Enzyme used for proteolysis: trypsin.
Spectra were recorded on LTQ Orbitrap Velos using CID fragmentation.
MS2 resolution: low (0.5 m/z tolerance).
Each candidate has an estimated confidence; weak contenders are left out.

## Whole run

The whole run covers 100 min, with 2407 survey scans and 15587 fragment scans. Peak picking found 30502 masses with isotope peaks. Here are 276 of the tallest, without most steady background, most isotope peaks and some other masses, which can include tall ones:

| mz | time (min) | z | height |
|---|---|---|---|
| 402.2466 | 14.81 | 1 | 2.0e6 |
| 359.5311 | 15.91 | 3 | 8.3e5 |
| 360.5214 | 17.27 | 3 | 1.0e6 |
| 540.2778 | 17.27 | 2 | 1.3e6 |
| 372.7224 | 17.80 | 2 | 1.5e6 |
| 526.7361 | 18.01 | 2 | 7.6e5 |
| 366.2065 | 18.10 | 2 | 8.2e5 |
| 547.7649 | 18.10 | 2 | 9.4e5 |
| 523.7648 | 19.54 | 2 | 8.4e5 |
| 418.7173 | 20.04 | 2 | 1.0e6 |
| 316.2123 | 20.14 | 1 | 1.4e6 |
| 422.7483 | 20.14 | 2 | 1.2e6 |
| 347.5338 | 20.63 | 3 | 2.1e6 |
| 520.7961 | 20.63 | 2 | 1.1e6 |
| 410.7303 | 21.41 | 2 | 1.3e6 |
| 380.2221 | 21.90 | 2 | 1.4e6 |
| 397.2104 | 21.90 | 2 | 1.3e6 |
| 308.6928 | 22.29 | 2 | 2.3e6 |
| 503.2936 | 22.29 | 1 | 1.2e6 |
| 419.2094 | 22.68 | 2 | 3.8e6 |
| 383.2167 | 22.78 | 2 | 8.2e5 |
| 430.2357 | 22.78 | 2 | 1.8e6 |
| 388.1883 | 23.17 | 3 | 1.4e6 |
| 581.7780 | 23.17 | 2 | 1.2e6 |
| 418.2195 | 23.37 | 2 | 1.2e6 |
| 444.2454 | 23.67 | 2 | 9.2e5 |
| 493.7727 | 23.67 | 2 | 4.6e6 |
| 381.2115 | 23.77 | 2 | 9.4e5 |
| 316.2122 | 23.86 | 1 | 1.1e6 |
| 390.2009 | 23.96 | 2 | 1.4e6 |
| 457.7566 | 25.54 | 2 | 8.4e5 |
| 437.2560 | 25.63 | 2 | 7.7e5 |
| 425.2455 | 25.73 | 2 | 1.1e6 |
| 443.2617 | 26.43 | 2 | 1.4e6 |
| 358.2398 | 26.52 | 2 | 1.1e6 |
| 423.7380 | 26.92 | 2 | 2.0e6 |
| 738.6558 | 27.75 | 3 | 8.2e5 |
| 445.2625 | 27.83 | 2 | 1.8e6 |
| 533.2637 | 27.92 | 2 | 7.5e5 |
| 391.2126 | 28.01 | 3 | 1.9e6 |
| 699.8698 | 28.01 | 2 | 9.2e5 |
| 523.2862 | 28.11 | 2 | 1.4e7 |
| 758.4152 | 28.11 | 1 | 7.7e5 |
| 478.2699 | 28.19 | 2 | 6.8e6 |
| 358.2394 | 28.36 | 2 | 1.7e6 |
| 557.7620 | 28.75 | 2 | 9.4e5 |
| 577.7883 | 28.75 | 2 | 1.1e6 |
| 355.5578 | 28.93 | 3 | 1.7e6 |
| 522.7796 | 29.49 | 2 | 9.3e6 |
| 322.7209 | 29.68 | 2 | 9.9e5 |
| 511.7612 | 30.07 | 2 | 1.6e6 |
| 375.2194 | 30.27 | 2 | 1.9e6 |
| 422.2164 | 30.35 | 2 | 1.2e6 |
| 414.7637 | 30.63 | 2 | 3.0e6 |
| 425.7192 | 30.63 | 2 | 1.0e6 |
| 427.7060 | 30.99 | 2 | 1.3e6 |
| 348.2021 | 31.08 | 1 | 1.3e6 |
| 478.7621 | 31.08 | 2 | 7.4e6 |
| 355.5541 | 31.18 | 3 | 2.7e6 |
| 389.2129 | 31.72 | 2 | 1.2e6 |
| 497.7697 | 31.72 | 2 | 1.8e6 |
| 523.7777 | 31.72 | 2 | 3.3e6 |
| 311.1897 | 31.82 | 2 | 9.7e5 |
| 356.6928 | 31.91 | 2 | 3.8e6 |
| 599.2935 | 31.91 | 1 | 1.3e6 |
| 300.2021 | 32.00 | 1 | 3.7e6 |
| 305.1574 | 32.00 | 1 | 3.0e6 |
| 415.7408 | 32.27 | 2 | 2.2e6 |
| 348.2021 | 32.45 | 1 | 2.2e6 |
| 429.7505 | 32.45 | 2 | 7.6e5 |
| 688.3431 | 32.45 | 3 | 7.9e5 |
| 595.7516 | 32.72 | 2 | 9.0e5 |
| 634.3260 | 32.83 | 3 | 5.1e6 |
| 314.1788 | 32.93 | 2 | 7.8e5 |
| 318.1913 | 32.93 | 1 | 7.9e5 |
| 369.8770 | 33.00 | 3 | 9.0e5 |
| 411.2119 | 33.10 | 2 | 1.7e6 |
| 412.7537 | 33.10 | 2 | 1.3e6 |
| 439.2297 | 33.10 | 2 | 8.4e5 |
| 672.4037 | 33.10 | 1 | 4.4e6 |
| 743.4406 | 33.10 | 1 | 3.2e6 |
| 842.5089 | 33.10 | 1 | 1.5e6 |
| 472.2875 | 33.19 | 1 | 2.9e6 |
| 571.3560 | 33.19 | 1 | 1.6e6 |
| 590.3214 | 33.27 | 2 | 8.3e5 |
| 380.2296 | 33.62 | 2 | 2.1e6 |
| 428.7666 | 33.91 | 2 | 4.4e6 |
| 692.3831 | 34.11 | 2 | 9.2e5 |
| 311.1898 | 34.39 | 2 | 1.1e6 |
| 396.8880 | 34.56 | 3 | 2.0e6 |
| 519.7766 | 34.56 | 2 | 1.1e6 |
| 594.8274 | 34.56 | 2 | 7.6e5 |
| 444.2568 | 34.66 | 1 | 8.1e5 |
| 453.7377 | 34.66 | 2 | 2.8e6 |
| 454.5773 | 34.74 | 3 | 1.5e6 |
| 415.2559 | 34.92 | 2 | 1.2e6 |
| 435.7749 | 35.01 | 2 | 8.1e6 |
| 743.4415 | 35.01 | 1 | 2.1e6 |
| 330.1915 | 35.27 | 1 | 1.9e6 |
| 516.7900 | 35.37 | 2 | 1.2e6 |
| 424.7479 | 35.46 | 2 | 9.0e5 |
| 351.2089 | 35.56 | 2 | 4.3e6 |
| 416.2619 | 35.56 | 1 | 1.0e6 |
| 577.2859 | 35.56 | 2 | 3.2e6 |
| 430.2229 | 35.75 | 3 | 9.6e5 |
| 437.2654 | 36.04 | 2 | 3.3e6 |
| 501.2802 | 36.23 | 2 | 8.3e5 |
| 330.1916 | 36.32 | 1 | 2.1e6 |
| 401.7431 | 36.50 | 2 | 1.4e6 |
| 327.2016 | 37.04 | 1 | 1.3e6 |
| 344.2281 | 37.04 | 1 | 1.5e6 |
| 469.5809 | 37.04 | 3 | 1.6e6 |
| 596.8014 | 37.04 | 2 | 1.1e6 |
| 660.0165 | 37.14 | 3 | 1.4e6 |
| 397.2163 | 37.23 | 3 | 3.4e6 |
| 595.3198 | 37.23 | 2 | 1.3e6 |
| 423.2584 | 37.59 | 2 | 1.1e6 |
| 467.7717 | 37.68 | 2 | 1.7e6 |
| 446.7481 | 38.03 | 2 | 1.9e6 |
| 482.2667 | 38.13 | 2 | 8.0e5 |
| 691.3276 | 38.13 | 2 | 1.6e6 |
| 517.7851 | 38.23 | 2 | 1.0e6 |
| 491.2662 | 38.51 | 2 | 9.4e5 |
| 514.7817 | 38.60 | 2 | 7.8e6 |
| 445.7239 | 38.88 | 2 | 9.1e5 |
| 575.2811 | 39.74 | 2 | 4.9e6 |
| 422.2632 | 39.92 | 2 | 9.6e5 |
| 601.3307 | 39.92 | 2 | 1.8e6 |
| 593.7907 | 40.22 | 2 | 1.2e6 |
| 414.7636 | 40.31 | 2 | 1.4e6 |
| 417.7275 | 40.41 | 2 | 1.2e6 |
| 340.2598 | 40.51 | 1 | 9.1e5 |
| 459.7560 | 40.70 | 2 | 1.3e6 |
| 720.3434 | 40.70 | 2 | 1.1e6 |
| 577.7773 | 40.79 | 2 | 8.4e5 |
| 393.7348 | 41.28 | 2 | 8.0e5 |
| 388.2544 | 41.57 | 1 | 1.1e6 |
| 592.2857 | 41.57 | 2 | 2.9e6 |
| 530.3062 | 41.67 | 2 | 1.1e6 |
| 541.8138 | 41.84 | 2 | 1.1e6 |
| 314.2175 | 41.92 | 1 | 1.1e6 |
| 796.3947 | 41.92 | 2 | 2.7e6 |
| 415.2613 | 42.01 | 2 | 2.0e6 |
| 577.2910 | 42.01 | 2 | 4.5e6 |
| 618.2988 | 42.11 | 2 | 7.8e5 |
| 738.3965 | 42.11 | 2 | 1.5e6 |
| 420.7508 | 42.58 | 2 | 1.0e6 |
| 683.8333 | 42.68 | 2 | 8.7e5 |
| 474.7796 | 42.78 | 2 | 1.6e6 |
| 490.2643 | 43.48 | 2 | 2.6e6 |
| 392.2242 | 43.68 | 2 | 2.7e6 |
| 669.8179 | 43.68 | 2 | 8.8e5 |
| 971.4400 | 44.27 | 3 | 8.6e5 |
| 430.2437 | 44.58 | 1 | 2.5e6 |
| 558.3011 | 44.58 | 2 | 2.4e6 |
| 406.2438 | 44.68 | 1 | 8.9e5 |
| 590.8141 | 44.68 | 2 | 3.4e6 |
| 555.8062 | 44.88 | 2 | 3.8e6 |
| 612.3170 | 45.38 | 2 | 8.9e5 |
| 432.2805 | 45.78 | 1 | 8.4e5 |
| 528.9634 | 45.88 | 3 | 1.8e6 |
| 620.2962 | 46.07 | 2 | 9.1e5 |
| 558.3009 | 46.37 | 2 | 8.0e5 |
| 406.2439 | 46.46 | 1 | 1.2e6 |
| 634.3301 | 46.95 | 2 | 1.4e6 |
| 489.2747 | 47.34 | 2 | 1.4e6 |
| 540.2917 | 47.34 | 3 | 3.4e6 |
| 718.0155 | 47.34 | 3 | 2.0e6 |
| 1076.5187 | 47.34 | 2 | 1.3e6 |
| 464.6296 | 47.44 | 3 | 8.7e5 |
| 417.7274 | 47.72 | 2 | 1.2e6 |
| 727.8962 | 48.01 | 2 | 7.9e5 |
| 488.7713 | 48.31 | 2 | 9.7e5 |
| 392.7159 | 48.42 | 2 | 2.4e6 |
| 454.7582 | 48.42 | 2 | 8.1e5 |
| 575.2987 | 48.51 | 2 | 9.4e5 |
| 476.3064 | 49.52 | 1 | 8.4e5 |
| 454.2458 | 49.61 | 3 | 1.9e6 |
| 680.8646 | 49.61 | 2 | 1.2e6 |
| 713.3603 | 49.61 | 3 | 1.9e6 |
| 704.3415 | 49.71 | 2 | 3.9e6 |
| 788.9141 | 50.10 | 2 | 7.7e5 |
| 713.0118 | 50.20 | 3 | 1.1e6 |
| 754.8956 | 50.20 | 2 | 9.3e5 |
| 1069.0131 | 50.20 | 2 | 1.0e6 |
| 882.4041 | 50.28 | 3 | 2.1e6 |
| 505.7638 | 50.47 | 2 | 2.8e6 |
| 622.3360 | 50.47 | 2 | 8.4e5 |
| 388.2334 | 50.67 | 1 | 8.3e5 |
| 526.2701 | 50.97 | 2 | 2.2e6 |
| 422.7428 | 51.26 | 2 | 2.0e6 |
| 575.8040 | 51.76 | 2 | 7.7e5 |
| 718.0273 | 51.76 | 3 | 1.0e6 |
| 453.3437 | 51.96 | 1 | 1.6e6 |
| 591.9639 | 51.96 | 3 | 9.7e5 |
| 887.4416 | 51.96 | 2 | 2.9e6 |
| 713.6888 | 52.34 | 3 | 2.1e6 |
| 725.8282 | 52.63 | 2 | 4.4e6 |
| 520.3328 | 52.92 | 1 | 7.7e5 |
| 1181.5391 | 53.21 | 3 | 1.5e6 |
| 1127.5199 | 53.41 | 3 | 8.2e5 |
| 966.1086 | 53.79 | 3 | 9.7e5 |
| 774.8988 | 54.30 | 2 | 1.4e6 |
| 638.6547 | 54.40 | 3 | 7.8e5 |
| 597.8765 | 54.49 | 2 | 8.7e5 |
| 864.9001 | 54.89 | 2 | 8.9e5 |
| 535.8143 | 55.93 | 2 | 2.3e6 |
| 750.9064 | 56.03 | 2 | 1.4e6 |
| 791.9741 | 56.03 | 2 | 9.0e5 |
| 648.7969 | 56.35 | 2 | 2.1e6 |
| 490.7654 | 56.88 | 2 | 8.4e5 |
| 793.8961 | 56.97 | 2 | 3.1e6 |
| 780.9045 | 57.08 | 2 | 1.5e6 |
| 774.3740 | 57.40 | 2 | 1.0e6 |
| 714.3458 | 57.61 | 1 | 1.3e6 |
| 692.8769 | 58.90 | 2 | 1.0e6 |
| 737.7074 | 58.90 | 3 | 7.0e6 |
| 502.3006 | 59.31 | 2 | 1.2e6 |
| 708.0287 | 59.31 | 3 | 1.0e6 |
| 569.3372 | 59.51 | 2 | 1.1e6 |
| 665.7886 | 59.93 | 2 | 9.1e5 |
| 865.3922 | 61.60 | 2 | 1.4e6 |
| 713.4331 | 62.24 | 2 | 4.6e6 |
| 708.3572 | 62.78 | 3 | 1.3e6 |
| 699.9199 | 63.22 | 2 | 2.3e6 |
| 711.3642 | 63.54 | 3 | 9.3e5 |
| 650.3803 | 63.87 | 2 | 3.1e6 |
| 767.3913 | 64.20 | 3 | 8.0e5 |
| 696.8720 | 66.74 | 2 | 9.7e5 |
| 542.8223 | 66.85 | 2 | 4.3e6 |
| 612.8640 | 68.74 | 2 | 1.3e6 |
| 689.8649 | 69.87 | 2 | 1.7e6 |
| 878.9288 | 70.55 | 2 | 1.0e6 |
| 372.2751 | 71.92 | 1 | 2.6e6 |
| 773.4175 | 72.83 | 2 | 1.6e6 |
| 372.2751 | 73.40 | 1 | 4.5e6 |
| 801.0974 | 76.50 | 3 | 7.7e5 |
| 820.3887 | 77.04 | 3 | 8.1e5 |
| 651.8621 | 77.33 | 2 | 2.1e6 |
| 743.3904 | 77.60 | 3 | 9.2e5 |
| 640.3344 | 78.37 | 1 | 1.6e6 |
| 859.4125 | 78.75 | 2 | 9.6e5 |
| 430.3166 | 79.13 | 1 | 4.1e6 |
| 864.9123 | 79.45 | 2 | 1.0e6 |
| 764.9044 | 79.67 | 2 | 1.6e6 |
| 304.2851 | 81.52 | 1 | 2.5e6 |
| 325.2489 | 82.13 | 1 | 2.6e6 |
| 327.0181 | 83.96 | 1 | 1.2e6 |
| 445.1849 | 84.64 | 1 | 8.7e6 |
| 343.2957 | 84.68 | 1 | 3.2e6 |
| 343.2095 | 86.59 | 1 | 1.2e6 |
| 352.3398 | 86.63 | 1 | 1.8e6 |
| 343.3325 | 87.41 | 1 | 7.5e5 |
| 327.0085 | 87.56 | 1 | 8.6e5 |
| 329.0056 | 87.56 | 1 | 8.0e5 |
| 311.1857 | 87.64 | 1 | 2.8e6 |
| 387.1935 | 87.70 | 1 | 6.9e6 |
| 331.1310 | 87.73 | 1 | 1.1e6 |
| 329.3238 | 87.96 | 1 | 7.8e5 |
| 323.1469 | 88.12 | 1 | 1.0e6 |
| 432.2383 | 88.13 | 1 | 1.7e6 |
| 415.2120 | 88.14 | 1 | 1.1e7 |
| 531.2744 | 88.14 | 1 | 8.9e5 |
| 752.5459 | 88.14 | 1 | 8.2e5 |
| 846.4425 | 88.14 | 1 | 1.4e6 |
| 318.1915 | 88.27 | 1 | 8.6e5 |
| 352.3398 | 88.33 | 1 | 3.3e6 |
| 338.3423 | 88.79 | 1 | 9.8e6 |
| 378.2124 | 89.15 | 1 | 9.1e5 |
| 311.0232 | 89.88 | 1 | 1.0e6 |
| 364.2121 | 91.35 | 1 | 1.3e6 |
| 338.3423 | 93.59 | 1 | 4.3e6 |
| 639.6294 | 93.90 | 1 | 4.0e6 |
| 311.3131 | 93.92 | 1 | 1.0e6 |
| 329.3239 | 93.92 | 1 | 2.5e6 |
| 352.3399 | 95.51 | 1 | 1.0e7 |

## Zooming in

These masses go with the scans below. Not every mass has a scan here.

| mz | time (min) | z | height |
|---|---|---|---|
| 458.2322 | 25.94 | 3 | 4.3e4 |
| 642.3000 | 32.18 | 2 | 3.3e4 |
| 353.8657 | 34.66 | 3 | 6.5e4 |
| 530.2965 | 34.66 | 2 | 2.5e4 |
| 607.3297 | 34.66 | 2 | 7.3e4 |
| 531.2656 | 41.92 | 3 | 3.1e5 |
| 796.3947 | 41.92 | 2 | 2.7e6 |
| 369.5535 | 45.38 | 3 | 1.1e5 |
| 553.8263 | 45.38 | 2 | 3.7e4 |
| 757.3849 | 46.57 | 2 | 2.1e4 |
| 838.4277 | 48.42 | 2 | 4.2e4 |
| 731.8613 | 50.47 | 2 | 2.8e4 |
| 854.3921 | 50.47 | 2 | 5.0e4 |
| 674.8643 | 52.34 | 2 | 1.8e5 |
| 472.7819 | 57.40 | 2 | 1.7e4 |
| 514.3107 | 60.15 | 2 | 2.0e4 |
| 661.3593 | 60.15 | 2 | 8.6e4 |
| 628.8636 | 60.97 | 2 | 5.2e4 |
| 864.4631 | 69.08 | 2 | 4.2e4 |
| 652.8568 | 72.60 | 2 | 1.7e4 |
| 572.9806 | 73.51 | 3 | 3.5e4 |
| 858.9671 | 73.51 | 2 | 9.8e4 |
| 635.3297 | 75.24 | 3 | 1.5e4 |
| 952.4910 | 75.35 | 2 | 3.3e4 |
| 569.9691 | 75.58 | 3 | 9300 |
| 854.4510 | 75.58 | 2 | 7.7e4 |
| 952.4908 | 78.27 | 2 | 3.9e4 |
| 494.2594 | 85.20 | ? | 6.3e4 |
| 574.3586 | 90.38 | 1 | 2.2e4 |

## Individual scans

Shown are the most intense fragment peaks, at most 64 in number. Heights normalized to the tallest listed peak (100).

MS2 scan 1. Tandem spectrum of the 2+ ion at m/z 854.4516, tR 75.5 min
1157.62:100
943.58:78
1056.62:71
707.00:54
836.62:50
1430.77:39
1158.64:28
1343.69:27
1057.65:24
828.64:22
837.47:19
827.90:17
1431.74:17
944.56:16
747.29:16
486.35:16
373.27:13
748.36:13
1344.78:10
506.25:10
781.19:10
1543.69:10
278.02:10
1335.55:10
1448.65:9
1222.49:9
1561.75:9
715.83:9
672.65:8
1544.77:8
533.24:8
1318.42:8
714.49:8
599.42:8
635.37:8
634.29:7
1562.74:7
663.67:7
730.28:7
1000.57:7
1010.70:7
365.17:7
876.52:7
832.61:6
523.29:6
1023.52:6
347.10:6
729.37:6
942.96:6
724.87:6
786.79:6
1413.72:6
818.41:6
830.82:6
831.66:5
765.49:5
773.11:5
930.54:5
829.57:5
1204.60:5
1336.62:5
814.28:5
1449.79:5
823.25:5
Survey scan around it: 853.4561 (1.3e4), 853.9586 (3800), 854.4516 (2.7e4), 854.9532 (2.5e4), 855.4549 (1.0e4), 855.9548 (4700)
Peaks accounted for:
mz,ion
373.27,y_3 +LIK
486.35,y_4 +L
599.42,y_5 +I
714.49,y_6 +D
828.64,y_7 +N
943.58,y_8 +D
1056.62,y_9 +L
1157.62,y_10 +T
1343.69,y_11 +W
672.65,y_11^2
1430.77,y_12 +S
715.83,y_12^2
773.11,y_13^2 +N
278.02,b_2 +YN
365.17,b_3 +S
765.49,b_6 +WTL
1222.49,b_10
1335.55,b_11 +L
1448.65,b_12 +L
1561.75,b_13 +I
1413.72,y_12-17
707.00,y_12-18^2
347.10,b_3-18
533.24,b_4-18
634.29,b_5-18
635.37,b_5-17
747.29,b_6-18
1204.60,b_10-18
1543.69,b_13-18
523.29,a_4
829.57,y_7 13C
944.56,y_8 13C
1057.65,y_9 13C
1158.64,y_10 13C
1336.62,b_11 13C
1344.78,y_11 13C
1431.74,y_12 13C
1449.79,b_12 13C
1562.74,b_13 13C
Putative peptide: YNSWTLDNDILLIK
Confidence: confident, 99%

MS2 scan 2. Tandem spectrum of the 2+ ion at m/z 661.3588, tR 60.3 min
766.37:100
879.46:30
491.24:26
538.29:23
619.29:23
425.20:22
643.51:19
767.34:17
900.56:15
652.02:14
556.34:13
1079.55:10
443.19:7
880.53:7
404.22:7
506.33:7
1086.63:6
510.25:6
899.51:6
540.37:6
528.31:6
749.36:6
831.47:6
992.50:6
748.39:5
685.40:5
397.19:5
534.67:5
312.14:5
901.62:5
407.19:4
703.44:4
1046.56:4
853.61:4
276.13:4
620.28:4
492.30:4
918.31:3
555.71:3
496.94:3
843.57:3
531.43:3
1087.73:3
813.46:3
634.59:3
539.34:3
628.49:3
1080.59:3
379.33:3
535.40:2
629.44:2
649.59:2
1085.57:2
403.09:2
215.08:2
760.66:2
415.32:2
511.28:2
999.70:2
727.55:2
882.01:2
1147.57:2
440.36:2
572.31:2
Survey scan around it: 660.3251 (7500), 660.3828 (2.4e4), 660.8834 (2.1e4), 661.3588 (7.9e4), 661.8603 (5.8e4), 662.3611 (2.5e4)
Peaks accounted for:
mz,ion
276.13,y_2 +TR
404.22,y_3 +Q
491.24,y_4 +S
619.29,y_5 +Q
766.37,y_6 +F
879.46,y_7 +I
992.50,y_8 +L
1079.55,y_9 +S
540.37,y_9^2
443.19,b_4
556.34,b_5 +I
703.44,b_6 +F
831.47,b_7 +Q
1046.56,b_9 +SQ
1147.57,b_10 +T
748.39,y_6-18
749.36,y_6-17
312.14,b_3-18
425.20,b_4-18
538.29,b_5-18
685.40,b_6-18
813.46,b_7-18
900.56,b_8-18
215.08,a_2
415.32,a_4
528.31,a_5
652.02,precursor-18^2
492.30,y_4 13C
539.34,b_5-18 13C
620.28,y_5 13C
767.34,y_6 13C
880.53,y_7 13C
901.62,b_8-18 13C
1080.59,y_9 13C
Putative peptide: ELSLIFQSQTR
Confidence: confident, 99%

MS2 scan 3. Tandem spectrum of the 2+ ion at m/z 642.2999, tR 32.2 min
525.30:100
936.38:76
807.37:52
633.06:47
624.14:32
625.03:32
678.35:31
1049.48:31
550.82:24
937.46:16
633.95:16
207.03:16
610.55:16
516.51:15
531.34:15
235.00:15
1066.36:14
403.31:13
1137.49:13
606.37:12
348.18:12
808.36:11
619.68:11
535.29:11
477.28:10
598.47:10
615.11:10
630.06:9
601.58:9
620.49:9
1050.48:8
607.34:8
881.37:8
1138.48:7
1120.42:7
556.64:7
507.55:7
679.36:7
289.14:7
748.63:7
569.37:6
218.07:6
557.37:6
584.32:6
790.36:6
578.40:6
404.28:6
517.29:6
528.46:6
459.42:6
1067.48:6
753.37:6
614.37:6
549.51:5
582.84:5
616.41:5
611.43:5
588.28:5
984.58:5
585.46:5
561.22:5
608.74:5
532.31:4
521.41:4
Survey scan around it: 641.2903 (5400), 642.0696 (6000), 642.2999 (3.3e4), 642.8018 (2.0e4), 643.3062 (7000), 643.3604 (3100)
Peaks accounted for:
mz,ion
289.14,y_3 +AAK
403.31,y_4 +N
531.34,y_5 +Q
678.35,y_6 +M[Oxidation]
807.37,y_7 +E
936.38,y_8 +E
1049.48,y_9 +I
525.30,y_9^2
235.00,b_2 +SF
348.18,b_3 +I
477.28,b_4 +E
606.37,b_5 +E
753.37,b_6 +M[Oxidation]
881.37,b_7 +Q
1066.36,b_9 +NA
1137.49,b_10 +A
790.36,y_7-17
588.28,b_5-18
1120.42,b_10-17
207.03,a_2
633.06,precursor-18^2
532.31,y_5 13C
679.36,y_6 13C
808.36,y_7 13C
937.46,y_8 13C
1050.48,y_9 13C
1067.48,b_9 13C
1138.48,b_10 13C
Putative peptide: SFIEEM[Oxidation]QNAAK
Confidence: confident, 99%

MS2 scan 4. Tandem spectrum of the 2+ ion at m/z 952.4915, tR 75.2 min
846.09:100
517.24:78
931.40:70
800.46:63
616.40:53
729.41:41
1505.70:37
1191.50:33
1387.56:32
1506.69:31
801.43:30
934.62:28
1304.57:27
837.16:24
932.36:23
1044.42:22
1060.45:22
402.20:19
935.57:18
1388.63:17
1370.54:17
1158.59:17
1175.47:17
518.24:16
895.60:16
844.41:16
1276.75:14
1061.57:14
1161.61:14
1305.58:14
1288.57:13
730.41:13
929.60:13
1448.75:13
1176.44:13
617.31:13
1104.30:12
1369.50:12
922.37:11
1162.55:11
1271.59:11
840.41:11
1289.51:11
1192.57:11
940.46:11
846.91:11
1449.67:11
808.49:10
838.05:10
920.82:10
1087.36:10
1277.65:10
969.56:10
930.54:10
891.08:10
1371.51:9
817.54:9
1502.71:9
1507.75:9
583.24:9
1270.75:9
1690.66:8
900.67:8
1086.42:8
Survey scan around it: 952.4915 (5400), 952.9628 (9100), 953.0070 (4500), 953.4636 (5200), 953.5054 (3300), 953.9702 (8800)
Peaks accounted for:
mz,ion
402.20,y_4
517.24,y_5 +N[Deamidated]
616.40,y_6 +V
729.41,y_7 +L
800.46,y_8 +A
1060.45,y_10 +LF
1161.61,y_11 +T
1276.75,y_12 +D
1448.75,y_14 +GD
1505.70,y_15 +G
817.54,y_16^2 +Q
846.09,y_17^2 +G
895.60,y_18^2 +V
844.41,b_9
1104.30,b_11 +LF
1175.47,b_12 +A
1288.57,b_13 +L
1387.56,b_14 +V
1502.71,b_15 +N[Deamidated]
1086.42,b_11-18
1087.36,b_11-17
1271.59,b_13-17
1370.54,b_14-17
518.24,y_5 13C
617.31,y_6 13C
730.41,y_7 13C
801.43,y_8 13C
1061.57,y_10 13C
1162.55,y_11 13C
1176.44,b_12 13C
1277.65,y_12 13C
1289.51,b_13 13C
1371.51,b_14-17 13C
1388.63,b_14 13C
1449.67,y_14 13C
1506.69,y_15 13C
Putative peptide: NVGQGGDDTLFALVN[Deamidated]GVVK
Confidence: confident, 98%

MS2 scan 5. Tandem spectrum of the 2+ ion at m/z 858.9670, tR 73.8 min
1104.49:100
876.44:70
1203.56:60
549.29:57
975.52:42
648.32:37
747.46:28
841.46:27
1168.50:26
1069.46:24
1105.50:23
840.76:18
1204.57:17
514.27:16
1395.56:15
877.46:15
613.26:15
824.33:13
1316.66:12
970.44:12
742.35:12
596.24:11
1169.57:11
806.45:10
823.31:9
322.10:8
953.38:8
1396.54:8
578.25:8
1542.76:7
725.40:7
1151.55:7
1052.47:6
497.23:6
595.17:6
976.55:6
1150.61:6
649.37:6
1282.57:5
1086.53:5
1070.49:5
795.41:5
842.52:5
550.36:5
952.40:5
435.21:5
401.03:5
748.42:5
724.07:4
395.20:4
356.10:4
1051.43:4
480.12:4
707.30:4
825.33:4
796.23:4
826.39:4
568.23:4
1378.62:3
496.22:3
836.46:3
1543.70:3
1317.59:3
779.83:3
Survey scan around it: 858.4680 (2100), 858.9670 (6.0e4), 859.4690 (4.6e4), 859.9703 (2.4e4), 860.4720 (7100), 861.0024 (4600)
Peaks accounted for:
mz,ion
322.10,y_2 +FR
435.21,y_3 +I
549.29,y_4 +N
648.32,y_5 +V
747.46,y_6 +V
876.44,y_7 +E
975.52,y_8 +V
1104.49,y_9 +E
1203.56,y_10 +V
1316.66,y_11 +L
779.83,y_13^2 +NQ
401.03,b_4
514.27,b_5 +L
613.26,b_6 +V
742.35,b_7 +E
841.46,b_8 +V
970.44,b_9 +E
1069.46,b_10 +V
1168.50,b_11 +V
1282.57,b_12 +N
1395.56,b_13 +I
1542.76,b_14 +F
1086.53,y_9-18
496.22,b_5-18
497.23,b_5-17
595.17,b_6-18
596.24,b_6-17
725.40,b_7-17
824.33,b_8-17
952.40,b_9-18
953.38,b_9-17
1051.43,b_10-18
1052.47,b_10-17
1150.61,b_11-18
1151.55,b_11-17
1378.62,b_13-17
823.31,b_8-18 or y_14^2
550.36,y_4 13C
649.37,y_5 13C
748.42,y_6 13C
825.33,b_8-17 13C
842.52,b_8 13C
877.46,y_7 13C
976.55,y_8 13C
1070.49,b_10 13C
1105.50,y_9 13C
1169.57,b_11 13C
1204.57,y_10 13C
1317.59,y_11 13C
1396.54,b_13 13C
1543.70,b_14 13C
Putative peptide: ASNQLVEVEVVNIFR
Confidence: confident, 99%

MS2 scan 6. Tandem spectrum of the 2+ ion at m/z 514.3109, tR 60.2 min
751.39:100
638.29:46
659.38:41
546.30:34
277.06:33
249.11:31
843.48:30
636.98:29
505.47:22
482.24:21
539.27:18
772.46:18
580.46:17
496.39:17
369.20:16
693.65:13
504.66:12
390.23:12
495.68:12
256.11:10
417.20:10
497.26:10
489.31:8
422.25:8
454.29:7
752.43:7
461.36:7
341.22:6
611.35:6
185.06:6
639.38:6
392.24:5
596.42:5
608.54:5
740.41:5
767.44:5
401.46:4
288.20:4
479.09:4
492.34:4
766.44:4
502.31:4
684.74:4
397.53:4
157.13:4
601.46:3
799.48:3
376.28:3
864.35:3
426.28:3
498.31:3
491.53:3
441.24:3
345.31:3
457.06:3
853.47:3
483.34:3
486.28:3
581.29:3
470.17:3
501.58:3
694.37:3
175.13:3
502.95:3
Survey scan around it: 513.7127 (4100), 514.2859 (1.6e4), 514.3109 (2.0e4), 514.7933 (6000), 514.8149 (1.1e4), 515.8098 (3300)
Peaks accounted for:
mz,ion
175.13,y_1 +R
288.20,y_2 +L
417.20,y_3 +E
546.30,y_4 +E
659.38,y_5 +L
772.46,y_6 +I
843.48,y_7 +A
422.25,y_7^2
185.06,b_2 +LA
256.11,b_3 +A
369.20,b_4 +I
482.24,b_5 +L
611.35,b_6 +E
740.41,b_7 +E
853.47,b_8 +L
341.22,a_4
454.29,a_5
505.47,precursor-18^2
483.34,b_5 13C
Putative peptide: LAAILEELR
Confidence: confident, 99%

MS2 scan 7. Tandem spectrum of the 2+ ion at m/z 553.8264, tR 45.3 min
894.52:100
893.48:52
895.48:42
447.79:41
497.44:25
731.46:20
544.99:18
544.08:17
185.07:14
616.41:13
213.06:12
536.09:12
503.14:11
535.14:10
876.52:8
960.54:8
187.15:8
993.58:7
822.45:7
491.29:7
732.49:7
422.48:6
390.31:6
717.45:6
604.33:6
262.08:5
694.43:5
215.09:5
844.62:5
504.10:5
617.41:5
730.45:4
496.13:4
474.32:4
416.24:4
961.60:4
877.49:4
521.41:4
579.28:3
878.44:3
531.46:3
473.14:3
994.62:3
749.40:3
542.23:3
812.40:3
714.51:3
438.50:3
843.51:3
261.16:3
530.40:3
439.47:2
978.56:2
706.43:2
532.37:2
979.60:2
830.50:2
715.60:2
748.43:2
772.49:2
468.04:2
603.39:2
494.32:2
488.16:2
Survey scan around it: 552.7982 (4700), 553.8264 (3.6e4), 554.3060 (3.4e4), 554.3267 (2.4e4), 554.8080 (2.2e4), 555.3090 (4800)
Peaks accounted for:
mz,ion
262.08,y_2 +DK
390.31,y_3 +K
503.14,y_4 +L
616.41,y_5 +L
731.46,y_6 +D
894.52,y_7 +Y
447.79,y_7^2
993.58,y_8 +V
497.44,y_8^2
213.06,b_2 +IV
491.29,b_4 +YD
604.33,b_5 +L
717.45,b_6 +L
960.54,b_8 +KD
714.51,y_6-17
876.52,y_7-18
185.07,a_2
544.99,precursor-18^2
504.10,y_4 13C
617.41,y_5 13C
732.49,y_6 13C
895.48,y_7 13C
961.60,b_8 13C
994.62,y_8 13C
Putative peptide: IVYDLLKDK
Confidence: confident, 99%

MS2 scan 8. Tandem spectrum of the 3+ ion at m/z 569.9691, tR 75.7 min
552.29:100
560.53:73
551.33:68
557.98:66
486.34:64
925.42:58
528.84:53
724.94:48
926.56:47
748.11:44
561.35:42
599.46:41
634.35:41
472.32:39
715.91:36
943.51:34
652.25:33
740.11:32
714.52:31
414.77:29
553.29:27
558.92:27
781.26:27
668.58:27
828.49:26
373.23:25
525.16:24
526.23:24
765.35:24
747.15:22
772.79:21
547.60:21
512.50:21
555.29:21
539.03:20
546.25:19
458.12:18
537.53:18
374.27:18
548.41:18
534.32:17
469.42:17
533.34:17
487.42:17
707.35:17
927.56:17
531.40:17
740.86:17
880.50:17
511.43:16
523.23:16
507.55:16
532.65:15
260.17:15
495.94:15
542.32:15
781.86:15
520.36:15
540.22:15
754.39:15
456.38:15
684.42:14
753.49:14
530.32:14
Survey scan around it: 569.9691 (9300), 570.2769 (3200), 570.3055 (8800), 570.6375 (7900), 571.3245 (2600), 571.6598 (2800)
Same neutral mass as scan 1, in a different charge state and at about the same time. Recurring here: scan 1's b_6, y_3, y_4, y_5, y_6, y_7, y_8 and y_12^2.
Peaks accounted for:
mz,ion
260.17,y_2 +IK
373.23,y_3 +L
486.34,y_4 +L
599.46,y_5 +I
714.52,y_6 +D
828.49,y_7 +N
414.77,y_7^2
943.51,y_8 +D
472.32,y_8^2
528.84,y_9^2 +L
715.91,y_12^2 +SWT
551.33,b_4
652.25,b_5 +T
765.35,b_6 +L
555.29,b_9^2 +DND
668.58,b_11^2 +IL
724.94,b_12^2 +L
781.86,b_13^2 +I
546.25,b_9-18^2
523.23,a_4
487.42,y_4 13C
Putative peptide: YNSWTLDNDILLIK
Confidence: confident, 99%

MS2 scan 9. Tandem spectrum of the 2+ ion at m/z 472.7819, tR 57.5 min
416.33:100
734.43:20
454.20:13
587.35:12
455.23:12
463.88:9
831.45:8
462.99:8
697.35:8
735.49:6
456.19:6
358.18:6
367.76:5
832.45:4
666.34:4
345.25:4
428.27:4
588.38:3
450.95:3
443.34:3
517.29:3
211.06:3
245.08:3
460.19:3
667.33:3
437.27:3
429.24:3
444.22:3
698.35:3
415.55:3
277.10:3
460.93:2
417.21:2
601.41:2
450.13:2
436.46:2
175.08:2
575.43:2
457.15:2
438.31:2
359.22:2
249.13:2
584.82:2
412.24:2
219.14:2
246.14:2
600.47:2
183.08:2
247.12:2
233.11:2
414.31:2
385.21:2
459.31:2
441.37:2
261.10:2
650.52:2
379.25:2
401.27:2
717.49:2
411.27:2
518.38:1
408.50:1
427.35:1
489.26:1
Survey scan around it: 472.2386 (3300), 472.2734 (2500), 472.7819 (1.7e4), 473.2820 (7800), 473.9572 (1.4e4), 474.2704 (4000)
Peaks accounted for: none made
Putative peptide: not identified

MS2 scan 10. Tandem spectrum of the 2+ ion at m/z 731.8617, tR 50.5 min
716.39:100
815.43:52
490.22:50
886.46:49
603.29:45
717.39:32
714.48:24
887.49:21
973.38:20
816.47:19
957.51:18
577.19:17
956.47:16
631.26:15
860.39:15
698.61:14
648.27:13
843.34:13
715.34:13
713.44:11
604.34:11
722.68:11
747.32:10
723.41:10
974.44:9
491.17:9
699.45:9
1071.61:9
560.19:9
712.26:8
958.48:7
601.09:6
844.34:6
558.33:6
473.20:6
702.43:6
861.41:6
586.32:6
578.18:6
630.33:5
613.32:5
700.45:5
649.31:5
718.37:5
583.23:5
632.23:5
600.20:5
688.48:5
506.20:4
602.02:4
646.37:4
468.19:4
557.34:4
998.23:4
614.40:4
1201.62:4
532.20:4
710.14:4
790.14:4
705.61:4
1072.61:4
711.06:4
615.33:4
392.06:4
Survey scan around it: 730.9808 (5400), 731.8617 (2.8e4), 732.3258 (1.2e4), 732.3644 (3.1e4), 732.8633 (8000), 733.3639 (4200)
Peaks accounted for:
mz,ion
490.22,y_4
603.29,y_5 +I
716.39,y_6 +L
815.43,y_7 +V
886.46,y_8 +A
957.51,y_9 +A
1071.61,y_10 +N
392.06,b_3 +FDE
506.20,b_4 +N
577.19,b_5 +A
648.27,b_6 +A
747.32,b_7 +V
860.39,b_8 +L
973.38,b_9 +I
1201.62,b_11 +NN
473.20,y_4-17
586.32,y_5-17
560.19,b_5-17
630.33,b_6-18
631.26,b_6-17
843.34,b_8-17
956.47,b_9-17
722.68,precursor-18^2
491.17,y_4 13C
578.18,b_5 13C
604.34,y_5 13C
632.23,b_6-17 13C
649.31,b_6 13C
717.39,y_6 13C
816.47,y_7 13C
844.34,b_8-17 13C
861.41,b_8 13C
887.49,y_8 13C
958.48,y_9 13C
974.44,b_9 13C
1072.61,y_10 13C
Putative peptide: FDENAAVLINNDK
Confidence: confident, 99%

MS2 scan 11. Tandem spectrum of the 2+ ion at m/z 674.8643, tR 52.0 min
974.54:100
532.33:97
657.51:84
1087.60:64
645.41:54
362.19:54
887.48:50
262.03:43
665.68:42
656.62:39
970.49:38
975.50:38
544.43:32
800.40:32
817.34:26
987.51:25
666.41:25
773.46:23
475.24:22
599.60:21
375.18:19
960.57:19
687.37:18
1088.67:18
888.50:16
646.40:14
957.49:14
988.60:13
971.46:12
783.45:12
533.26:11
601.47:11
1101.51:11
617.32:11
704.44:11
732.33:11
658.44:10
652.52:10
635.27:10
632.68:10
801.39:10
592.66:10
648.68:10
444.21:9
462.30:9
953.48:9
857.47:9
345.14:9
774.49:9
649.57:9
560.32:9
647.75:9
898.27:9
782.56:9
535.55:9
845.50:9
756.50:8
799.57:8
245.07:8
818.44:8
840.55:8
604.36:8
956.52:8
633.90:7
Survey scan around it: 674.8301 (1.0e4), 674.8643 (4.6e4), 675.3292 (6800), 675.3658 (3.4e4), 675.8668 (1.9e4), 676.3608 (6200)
Peaks accounted for:
mz,ion
362.19,y_3 +NTK
475.24,y_4 +I
532.33,y_5 +G
645.41,y_6 +L
773.46,y_7 +Q
887.48,y_8 +N
974.54,y_9 +S
1087.60,y_10 +L
544.43,y_10^2
601.47,y_11^2 +N
262.03,b_2 +FN
375.18,b_3 +L
462.30,b_4 +S
704.44,b_6 +NQ
817.34,b_7 +L
987.51,b_9 +GI
1101.51,b_10 +N
345.14,y_3-17
956.52,y_9-18
957.49,y_9-17
245.07,b_2-17
444.21,b_4-18
687.37,b_6-17
800.40,b_7-17
857.47,b_8-17
970.49,b_9-17
665.68,precursor-18^2
533.26,y_5 13C
646.40,y_6 13C
774.49,y_7 13C
801.39,b_7-17 13C
818.44,b_7 13C
888.50,y_8 13C
971.46,b_9-17 13C
975.50,y_9 13C
988.60,b_9 13C
1088.67,y_10 13C
Putative peptide: FNLSNQLGINTK
Confidence: confident, 99%

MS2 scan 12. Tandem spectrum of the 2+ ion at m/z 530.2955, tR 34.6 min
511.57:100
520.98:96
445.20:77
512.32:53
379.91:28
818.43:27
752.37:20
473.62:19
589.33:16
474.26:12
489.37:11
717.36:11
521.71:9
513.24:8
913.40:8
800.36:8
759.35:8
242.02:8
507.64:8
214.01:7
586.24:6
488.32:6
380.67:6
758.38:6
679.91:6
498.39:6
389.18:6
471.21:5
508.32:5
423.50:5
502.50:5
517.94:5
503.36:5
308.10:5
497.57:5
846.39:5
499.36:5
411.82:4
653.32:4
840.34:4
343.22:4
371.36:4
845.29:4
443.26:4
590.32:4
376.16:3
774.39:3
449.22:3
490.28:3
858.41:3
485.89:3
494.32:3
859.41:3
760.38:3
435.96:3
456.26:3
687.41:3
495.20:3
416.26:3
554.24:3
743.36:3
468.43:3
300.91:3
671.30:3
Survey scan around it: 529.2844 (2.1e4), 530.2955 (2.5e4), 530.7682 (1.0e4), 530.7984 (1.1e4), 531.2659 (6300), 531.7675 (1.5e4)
Peaks accounted for:
mz,ion
474.26,y_4
589.33,y_5 +D
752.37,y_6 +Y
445.20,y_7^2 +H
473.62,y_8^2 +G
308.10,b_3 +LGH
471.21,b_4 +Y
586.24,b_5 +D
687.41,b_6 +T
800.36,b_7 +L
913.40,b_8 +I
456.26,y_4-18
520.98,precursor-18^2
590.32,y_5 13C
Putative peptide: LGHYDTLIK
Confidence: confident, 99%

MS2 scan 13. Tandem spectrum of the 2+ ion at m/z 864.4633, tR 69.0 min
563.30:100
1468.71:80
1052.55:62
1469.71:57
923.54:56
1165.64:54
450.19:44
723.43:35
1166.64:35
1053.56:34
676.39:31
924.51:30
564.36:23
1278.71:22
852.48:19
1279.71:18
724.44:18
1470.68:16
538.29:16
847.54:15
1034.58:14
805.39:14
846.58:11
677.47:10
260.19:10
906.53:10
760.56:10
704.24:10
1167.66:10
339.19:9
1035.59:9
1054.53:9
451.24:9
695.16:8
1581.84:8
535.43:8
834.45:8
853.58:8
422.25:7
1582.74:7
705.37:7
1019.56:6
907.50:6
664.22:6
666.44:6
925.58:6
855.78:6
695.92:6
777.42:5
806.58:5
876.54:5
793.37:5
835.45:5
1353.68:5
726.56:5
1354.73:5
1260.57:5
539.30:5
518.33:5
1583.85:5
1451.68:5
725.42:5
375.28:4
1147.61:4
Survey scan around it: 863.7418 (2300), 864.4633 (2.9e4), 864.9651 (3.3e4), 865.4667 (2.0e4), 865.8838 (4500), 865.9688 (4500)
Peaks accounted for:
mz,ion
260.19,y_2 +IK
375.28,y_3 +D
538.29,y_4 +Y
666.44,y_5 +K
723.43,y_6 +G
852.48,y_7 +E
923.54,y_8 +A
1052.55,y_9 +E
1165.64,y_10 +L
1278.71,y_11 +L
704.24,y_12^2 +Q
760.56,y_13^2 +L
450.19,b_4
563.30,b_5 +L
676.39,b_6 +L
805.39,b_7 +E
876.54,b_8 +A
1353.68,b_12
1468.71,b_13 +D
1581.84,b_14 +I
834.45,y_7-18
906.53,y_8-17
1147.61,y_10-18
1260.57,y_11-18
1451.68,b_13-17
422.25,a_4
535.43,a_5
777.42,a_7
1034.58,a_10 or y_9-18
451.24,b_4 13C
539.30,y_4 13C
564.36,b_5 13C
677.47,b_6 13C
724.44,y_6 13C
806.58,b_7 13C
853.58,y_7 13C
907.50,y_8-17 13C
924.51,y_8 13C
1053.56,y_9 13C
1166.64,y_10 13C
1279.71,y_11 13C
1354.73,b_12 13C
1469.71,b_13 13C
1582.74,b_14 13C
Putative peptide: [Gln->pyro-Glu]-QPLQLLEAEGKYDIK
Confidence: confident, 99%

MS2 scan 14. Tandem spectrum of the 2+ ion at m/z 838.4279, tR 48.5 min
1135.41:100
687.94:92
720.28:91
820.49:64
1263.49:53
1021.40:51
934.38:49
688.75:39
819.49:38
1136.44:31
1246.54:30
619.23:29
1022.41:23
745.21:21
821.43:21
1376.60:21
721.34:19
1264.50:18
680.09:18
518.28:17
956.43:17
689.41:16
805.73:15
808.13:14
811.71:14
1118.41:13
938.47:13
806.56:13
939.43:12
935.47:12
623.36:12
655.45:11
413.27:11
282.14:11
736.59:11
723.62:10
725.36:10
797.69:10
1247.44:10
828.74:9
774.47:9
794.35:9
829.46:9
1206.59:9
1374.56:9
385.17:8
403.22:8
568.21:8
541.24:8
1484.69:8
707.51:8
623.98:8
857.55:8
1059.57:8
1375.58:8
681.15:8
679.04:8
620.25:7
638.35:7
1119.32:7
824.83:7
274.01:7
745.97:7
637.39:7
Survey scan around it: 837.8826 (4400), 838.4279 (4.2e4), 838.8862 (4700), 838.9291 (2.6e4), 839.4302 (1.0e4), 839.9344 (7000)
Peaks accounted for:
mz,ion
274.01,y_2 +VR
403.22,y_3 +E
518.28,y_4 +D
619.23,y_5 +T
720.28,y_6 +T
819.49,y_7 +V
934.38,y_8 +D
1021.40,y_9 +S
1135.41,y_10 +N
568.21,y_10^2
1263.49,y_11 +Q
1376.60,y_12 +L
745.21,y_13^2 +I
413.27,b_4
541.24,b_5 +Q
655.45,b_6 +N
857.55,b_8 +SD
956.43,b_9 +V
1118.41,y_10-17
623.36,y_11-18^2
282.14,b_3-18
637.39,b_6-18
638.35,b_6-17
725.36,b_7-17
938.47,b_9-18
1484.69,b_14-17
1374.56,a_13
385.17,a_4 or y_3-18
829.46,precursor-18^2
620.25,y_5 13C
721.34,y_6 13C
935.47,y_8 13C
1022.41,y_9 13C
1119.32,y_10-17 13C
1136.44,y_10 13C
1264.50,y_11 13C
Putative peptide: VSILQNSDVTTDEVR
Confidence: confident, 99%

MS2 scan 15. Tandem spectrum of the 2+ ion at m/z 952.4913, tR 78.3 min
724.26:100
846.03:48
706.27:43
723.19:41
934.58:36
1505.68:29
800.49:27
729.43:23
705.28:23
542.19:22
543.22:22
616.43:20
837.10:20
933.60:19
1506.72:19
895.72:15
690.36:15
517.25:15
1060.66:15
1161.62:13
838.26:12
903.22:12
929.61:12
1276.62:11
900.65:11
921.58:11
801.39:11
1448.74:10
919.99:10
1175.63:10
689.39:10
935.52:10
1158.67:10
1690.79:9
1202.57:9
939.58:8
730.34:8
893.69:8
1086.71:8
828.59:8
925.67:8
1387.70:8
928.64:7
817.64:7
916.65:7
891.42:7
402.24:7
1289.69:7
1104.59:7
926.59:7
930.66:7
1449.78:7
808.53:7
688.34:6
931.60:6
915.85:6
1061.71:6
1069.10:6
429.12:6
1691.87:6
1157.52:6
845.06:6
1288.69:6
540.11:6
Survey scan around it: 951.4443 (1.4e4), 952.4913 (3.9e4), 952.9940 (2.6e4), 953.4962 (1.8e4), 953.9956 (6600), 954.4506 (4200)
Same precursor as scan 4, but 3 min later. Shared peaks include scan 4's y_10, y_11, y_12, y_14, y_15, y_16^2, y_17^2 and y_18^2.
Peaks accounted for:
mz,ion
402.24,y_4
517.25,y_5 +N[Deamidated]
616.43,y_6 +V
729.43,y_7 +L
800.49,y_8 +A
1060.66,y_10 +LF
1161.62,y_11 +T
1276.62,y_12 +D
1448.74,y_14 +GD
1505.68,y_15 +G
817.64,y_16^2 +Q
1690.79,y_17 +G
846.03,y_17^2
895.72,y_18^2 +V
1104.59,b_11
1175.63,b_12 +A
1288.69,b_13 +L
1387.70,b_14 +V
808.53,y_16-18^2
837.10,y_17-18^2
1157.52,b_12-18
730.34,y_7 13C
801.39,y_8 13C
1061.71,y_10 13C
1449.78,y_14 13C
1506.72,y_15 13C
1691.87,y_17 13C
Putative peptide: NVGQGGDDTLFALVN[Deamidated]GVVK
Confidence: confident, 98%

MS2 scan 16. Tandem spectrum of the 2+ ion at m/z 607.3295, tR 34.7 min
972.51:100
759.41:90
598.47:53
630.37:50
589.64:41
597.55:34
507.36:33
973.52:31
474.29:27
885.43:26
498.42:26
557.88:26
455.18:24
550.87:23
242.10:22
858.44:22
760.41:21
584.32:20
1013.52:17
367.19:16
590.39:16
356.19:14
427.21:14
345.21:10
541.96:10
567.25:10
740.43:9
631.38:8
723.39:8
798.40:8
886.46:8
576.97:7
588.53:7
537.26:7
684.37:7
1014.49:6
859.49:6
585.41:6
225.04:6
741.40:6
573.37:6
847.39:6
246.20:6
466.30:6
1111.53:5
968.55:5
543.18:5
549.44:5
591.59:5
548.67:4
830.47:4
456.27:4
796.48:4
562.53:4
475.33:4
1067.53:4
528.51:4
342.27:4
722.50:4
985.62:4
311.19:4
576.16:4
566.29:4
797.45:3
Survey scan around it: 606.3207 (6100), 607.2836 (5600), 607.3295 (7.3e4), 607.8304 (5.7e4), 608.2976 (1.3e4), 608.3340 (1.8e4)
Peaks accounted for:
mz,ion
246.20,y_2 +AR
345.21,y_3 +V
474.29,y_4 +E
573.37,y_5 +V
630.37,y_6 +G
759.41,y_7 +E
858.44,y_8 +V
972.51,y_9 +N
550.87,y_10^2 +Q
242.10,b_2 +IQ
356.19,b_3 +N
455.18,b_4 +V
584.32,b_5 +E
740.43,b_7 +GV
968.55,b_9 +EV
541.96,y_10-18^2
225.04,b_2-17
566.29,b_5-18
567.25,b_5-17
722.50,b_7-18
723.39,b_7-17
427.21,a_4
598.47,precursor-18^2
475.33,y_4 13C
585.41,b_5 13C
631.38,y_6 13C
760.41,y_7 13C
859.49,y_8 13C
973.52,y_9 13C
Putative peptide: IQNVEGVEVAR
Confidence: confident, 99%

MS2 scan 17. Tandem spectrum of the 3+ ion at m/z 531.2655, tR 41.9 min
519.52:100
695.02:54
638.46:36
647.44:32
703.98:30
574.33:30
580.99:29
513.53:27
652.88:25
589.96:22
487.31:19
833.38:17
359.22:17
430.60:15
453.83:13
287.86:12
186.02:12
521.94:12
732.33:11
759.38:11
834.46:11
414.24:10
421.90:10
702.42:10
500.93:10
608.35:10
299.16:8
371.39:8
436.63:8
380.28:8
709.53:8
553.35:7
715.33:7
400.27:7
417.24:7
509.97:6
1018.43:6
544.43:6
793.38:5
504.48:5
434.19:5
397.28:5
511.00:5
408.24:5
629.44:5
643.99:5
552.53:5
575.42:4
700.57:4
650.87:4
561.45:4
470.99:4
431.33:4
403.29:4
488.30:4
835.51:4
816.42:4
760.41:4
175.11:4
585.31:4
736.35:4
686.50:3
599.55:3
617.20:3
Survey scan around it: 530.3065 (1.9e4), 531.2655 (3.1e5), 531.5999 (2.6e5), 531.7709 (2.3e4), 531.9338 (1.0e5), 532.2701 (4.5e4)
Peaks accounted for:
mz,ion
175.11,y_1 +R
359.22,y_3 +AL
487.31,y_4 +Q
574.33,y_5 +S
287.86,y_5^2
702.42,y_6 +Q
759.38,y_7 +G
380.28,y_7^2
430.60,y_8^2 +T
504.48,y_9^2 +F
561.45,y_11^2 +GG
589.96,y_12^2 +G
647.44,y_13^2 +D
703.98,y_14^2 +L
186.02,b_2 +AN
299.16,b_3 +L
414.24,b_4 +D
585.31,b_7 +GGG
732.33,b_8 +F
833.38,b_9 +T
417.24,b_9^2
1018.43,b_11 +GQ
652.88,b_14^2 +SQA
709.53,b_15^2 +L
421.90,y_8-18^2
580.99,y_12-18^2
638.46,y_13-18^2
695.02,y_14-18^2
715.33,b_8-17
500.93,b_11-18^2
608.35,b_13-18^2
488.30,y_4 13C
575.42,y_5 13C
760.41,y_7 13C
834.46,b_9 13C
Putative peptide: ANLDGGGFTGQSQALR
Confidence: confident, 99%

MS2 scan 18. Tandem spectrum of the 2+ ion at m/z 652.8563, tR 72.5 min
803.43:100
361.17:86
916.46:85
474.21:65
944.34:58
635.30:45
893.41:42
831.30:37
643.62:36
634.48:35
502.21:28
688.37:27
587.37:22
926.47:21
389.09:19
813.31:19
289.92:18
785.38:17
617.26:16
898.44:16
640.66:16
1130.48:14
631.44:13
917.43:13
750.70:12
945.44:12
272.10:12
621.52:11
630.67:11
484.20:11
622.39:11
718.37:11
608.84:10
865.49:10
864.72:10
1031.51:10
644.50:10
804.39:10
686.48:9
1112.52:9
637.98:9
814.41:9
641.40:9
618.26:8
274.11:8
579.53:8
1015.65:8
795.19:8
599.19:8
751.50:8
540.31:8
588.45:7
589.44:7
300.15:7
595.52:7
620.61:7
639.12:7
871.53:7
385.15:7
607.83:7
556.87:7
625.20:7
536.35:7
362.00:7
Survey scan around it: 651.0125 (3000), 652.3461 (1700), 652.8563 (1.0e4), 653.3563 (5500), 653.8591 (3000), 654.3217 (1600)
Peaks accounted for:
mz,ion
274.11,y_2 +VR
361.17,y_3 +S
474.21,y_4 +I
587.37,y_5 +L
688.37,y_6 +T
803.43,y_7 +D
916.46,y_8 +L
1015.65,y_9 +V
289.92,b_3 +SSD
389.09,b_4 +V
502.21,b_5 +L
617.26,b_6 +D
718.37,b_7 +T
831.30,b_8 +L
944.34,b_9 +I
1031.51,b_10 +S
785.38,y_7-18
898.44,y_8-18
556.87,y_10-18^2
272.10,b_3-18
484.20,b_5-18
599.19,b_6-18
813.31,b_8-18
926.47,b_9-18
1112.52,b_11-18 or y_10-18
1130.48,b_11 or y_10
643.62,precursor-18^2
362.00,y_3 13C
588.45,y_5 13C
618.26,b_6 13C
804.39,y_7 13C
814.41,b_8-18 13C
917.43,y_8 13C
945.44,b_9 13C
Putative peptide: SSDVLDTLISVR
Confidence: confident, 99%

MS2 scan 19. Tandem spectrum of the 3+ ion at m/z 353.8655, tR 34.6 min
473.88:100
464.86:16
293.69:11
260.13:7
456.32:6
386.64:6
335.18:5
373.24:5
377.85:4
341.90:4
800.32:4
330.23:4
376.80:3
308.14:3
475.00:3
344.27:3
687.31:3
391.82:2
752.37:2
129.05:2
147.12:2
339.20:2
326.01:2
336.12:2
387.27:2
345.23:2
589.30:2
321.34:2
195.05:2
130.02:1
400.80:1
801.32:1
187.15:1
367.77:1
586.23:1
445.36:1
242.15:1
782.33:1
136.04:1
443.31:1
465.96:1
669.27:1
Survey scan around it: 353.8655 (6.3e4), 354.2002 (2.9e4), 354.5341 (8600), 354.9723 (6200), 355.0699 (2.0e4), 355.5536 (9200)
Same neutral mass as scan 12, in a different charge state and at about the same time. Shared peaks include scan 12's b_3, b_5, b_6, b_7, y_5, y_6 and y_8^2.
Peaks accounted for:
mz,ion
147.12,y_1 +K
260.13,y_2 +I
373.24,y_3 +L
589.30,y_5 +DT
752.37,y_6 +Y
376.80,y_6^2
473.88,y_8^2 +GH
308.14,b_3 +LGH
586.23,b_5 +YD
293.69,b_5^2
687.31,b_6 +T
344.27,b_6^2
800.32,b_7 +L
129.05,y_1-18
456.32,y_4-18
464.86,y_8-18^2
335.18,b_6-18^2
801.32,b_7 13C
Putative peptide: LGHYDTLIK
Confidence: confident, 99%

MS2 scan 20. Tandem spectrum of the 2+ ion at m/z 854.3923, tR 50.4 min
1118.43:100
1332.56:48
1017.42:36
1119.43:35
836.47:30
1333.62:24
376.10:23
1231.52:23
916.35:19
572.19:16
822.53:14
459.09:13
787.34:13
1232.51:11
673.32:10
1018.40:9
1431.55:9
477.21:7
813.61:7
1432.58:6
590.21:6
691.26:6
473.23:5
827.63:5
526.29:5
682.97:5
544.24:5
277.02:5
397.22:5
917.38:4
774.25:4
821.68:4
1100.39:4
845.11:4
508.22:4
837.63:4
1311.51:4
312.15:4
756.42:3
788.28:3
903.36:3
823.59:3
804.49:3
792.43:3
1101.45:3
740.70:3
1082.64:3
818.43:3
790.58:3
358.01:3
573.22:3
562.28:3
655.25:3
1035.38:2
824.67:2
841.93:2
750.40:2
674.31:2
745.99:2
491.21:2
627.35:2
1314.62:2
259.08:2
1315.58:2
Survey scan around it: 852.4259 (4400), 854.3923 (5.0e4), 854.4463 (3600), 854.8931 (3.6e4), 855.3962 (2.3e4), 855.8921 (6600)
Peaks accounted for:
mz,ion
397.22,y_3 +SYK
526.29,y_4 +E
787.34,y_6 +NF
916.35,y_7 +E
1017.42,y_8 +T
1118.43,y_9 +T
1231.52,y_10 +I
1332.56,y_11 +T
1431.55,y_12 +V
277.02,b_2 +M[Oxidation]E
376.10,b_3 +V
477.21,b_4 +T
590.21,b_5 +I
691.26,b_6 +T
792.43,b_7 +T
1035.38,b_9 +EN
1311.51,b_11 +FE
508.22,y_4-18
655.25,y_5-18
1100.39,y_9-18
1314.62,y_11-18
259.08,b_2-18
358.01,b_3-18
459.09,b_4-18
572.19,b_5-18
774.25,b_7-18
903.36,b_8-18
562.28,a_5
673.32,b_6-18 or y_5
788.28,y_6 13C
917.38,y_7 13C
1119.43,y_9 13C
1232.51,y_10 13C
1333.62,y_11 13C
1432.58,y_12 13C
Putative peptide: M[Oxidation]EVTITTENFESYK
Confidence: confident, 99%

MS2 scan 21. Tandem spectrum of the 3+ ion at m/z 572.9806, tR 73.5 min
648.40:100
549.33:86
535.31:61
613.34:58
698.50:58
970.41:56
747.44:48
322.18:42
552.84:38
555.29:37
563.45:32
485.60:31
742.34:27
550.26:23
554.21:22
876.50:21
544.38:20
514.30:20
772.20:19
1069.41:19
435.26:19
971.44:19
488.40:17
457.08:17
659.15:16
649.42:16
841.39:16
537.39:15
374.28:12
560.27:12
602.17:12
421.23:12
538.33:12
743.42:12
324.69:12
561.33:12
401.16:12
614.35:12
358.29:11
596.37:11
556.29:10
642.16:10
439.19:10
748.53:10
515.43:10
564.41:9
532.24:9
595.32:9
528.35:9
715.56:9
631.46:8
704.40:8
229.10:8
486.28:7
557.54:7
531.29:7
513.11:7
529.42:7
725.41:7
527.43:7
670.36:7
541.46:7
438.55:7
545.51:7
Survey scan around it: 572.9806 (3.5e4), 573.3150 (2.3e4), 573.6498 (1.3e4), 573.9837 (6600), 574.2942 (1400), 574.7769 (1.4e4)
The same neutral mass as scan 5, in a different charge state and at about the same time. The peaks in common include that scan's b_9, b_10, y_2, y_3, y_4, y_5, y_6 and y_7.
Peaks accounted for:
mz,ion
322.18,y_2 +FR
435.26,y_3 +I
549.33,y_4 +N
648.40,y_5 +V
324.69,y_5^2
747.44,y_6 +V
374.28,y_6^2
876.50,y_7 +E
438.55,y_7^2
488.40,y_8^2 +V
552.84,y_9^2 +E
659.15,y_11^2 +LV
401.16,b_4
514.30,b_5 +L
613.34,b_6 +V
742.34,b_7 +E
841.39,b_8 +V
421.23,b_8^2
970.41,b_9 +E
485.60,b_9^2
1069.41,b_10 +V
535.31,b_10^2
642.16,b_12^2 +VN
698.50,b_13^2 +I
772.20,b_14^2 +F
531.29,y_4-18
532.24,y_4-17
595.32,b_6-18
725.41,b_7-17
550.26,y_4 13C
614.35,b_6 13C
649.42,y_5 13C
743.42,b_7 13C
748.53,y_6 13C
971.44,b_9 13C
Putative peptide: ASNQLVEVEVVNIFR
Confidence: confident, 99%

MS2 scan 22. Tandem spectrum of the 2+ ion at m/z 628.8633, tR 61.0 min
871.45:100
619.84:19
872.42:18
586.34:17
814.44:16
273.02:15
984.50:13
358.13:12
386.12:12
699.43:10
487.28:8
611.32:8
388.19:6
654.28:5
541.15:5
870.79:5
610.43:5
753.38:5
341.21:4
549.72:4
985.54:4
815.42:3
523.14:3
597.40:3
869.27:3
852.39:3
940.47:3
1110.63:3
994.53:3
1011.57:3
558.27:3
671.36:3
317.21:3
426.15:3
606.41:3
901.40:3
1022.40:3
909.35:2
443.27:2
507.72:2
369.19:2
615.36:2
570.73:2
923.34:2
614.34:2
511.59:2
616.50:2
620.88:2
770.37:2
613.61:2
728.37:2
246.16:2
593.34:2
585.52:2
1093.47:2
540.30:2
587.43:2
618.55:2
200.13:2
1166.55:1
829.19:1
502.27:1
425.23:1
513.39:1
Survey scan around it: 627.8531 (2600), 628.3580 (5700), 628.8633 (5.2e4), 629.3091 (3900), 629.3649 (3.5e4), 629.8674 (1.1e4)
Peaks accounted for:
mz,ion
246.16,y_2 +VK
317.21,y_3 +A
388.19,y_4 +A
487.28,y_5 +V
586.34,y_6 +V
699.43,y_7 +I
814.44,y_8 +D
871.45,y_9 +G
984.50,y_10 +I
549.72,y_11^2 +N
273.02,b_3 +TGN
386.12,b_4 +I
443.27,b_5 +G
558.27,b_6 +D
671.36,b_7 +I
770.37,b_8 +V
869.27,b_9 +V
940.47,b_10 +A
1011.57,b_11 +A
1110.63,b_12 +V
369.19,b_4-17
426.15,b_5-17
541.15,b_6-17
654.28,b_7-17
753.38,b_8-17
852.39,b_9-17
994.53,b_11-17
358.13,a_4
619.84,precursor-18^2
587.43,y_6 13C
815.42,y_8 13C
872.42,y_9 13C
985.54,y_10 13C
Putative peptide: TGNIGDIVVAAVK
Confidence: confident, 99%

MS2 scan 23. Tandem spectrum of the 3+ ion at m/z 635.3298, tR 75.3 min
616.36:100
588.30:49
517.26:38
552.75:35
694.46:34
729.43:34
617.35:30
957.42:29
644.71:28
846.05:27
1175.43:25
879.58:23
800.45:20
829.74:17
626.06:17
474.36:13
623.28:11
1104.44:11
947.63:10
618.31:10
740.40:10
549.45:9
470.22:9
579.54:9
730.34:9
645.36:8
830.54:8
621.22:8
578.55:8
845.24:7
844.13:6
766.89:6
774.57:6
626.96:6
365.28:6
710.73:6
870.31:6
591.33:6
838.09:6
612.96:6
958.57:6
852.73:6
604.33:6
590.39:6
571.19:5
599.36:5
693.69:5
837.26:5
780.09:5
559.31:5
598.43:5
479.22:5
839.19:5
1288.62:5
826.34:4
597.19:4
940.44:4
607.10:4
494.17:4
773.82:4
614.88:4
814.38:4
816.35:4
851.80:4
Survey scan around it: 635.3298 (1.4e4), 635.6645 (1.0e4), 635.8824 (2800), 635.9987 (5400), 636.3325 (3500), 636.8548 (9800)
The same neutral mass as scan 15, in a different charge state, but 3 min earlier. The peaks in common include that scan's b_11, b_12, b_13, y_5, y_6, y_7, y_8 and y_17^2.
Peaks accounted for:
mz,ion
517.26,y_5
616.36,y_6 +V
729.43,y_7 +L
365.28,y_7^2
800.45,y_8 +A
947.63,y_9 +F
474.36,y_9^2
846.05,y_17^2
957.42,b_10
479.22,b_10^2
1104.44,b_11 +F
552.75,b_11^2
1175.43,b_12 +A
588.30,b_12^2
1288.62,b_13 +L
644.71,b_13^2
694.46,b_14^2 +V
829.74,b_17^2 +N[Deamidated]GV
879.58,b_18^2 +V
599.36,y_6-17
826.34,b_9-18
470.22,b_10-18^2
617.35,y_6 13C
730.34,y_7 13C
958.57,b_10 13C
Putative peptide: NVGQGGDDTLFALVN[Deamidated]GVVK
Confidence: leaning, 80%

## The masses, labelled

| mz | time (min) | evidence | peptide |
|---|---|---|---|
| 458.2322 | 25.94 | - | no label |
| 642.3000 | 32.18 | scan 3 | SFIEEM[Oxidation]QNAAK |
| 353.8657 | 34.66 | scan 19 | LGHYDTLIK |
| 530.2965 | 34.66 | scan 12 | LGHYDTLIK |
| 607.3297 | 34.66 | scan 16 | IQNVEGVEVAR |
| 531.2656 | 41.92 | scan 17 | ANLDGGGFTGQSQALR |
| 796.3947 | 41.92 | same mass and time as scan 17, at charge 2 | ANLDGGGFTGQSQALR |
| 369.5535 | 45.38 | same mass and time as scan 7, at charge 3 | IVYDLLKDK |
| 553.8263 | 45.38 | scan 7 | IVYDLLKDK |
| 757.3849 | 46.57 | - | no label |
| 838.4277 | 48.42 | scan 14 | VSILQNSDVTTDEVR |
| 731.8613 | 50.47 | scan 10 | FDENAAVLINNDK |
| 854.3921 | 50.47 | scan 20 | M[Oxidation]EVTITTENFESYK |
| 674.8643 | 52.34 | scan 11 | FNLSNQLGINTK |
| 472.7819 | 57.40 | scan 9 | no label |
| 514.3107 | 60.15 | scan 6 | LAAILEELR |
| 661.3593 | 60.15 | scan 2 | ELSLIFQSQTR |
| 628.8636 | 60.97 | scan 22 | TGNIGDIVVAAVK |
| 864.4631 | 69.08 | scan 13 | [Gln->pyro-Glu]-QPLQLLEAEGKYDIK |
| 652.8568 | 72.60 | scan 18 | SSDVLDTLISVR |
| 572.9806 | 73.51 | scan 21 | ASNQLVEVEVVNIFR |
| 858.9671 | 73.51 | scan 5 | ASNQLVEVEVVNIFR |
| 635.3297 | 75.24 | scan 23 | NVGQGGDDTLFALVN[Deamidated]GVVK (uncertain) |
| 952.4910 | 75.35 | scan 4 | NVGQGGDDTLFALVN[Deamidated]GVVK |
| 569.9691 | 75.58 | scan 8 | YNSWTLDNDILLIK |
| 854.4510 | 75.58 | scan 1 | YNSWTLDNDILLIK |
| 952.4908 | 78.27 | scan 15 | NVGQGGDDTLFALVN[Deamidated]GVVK |
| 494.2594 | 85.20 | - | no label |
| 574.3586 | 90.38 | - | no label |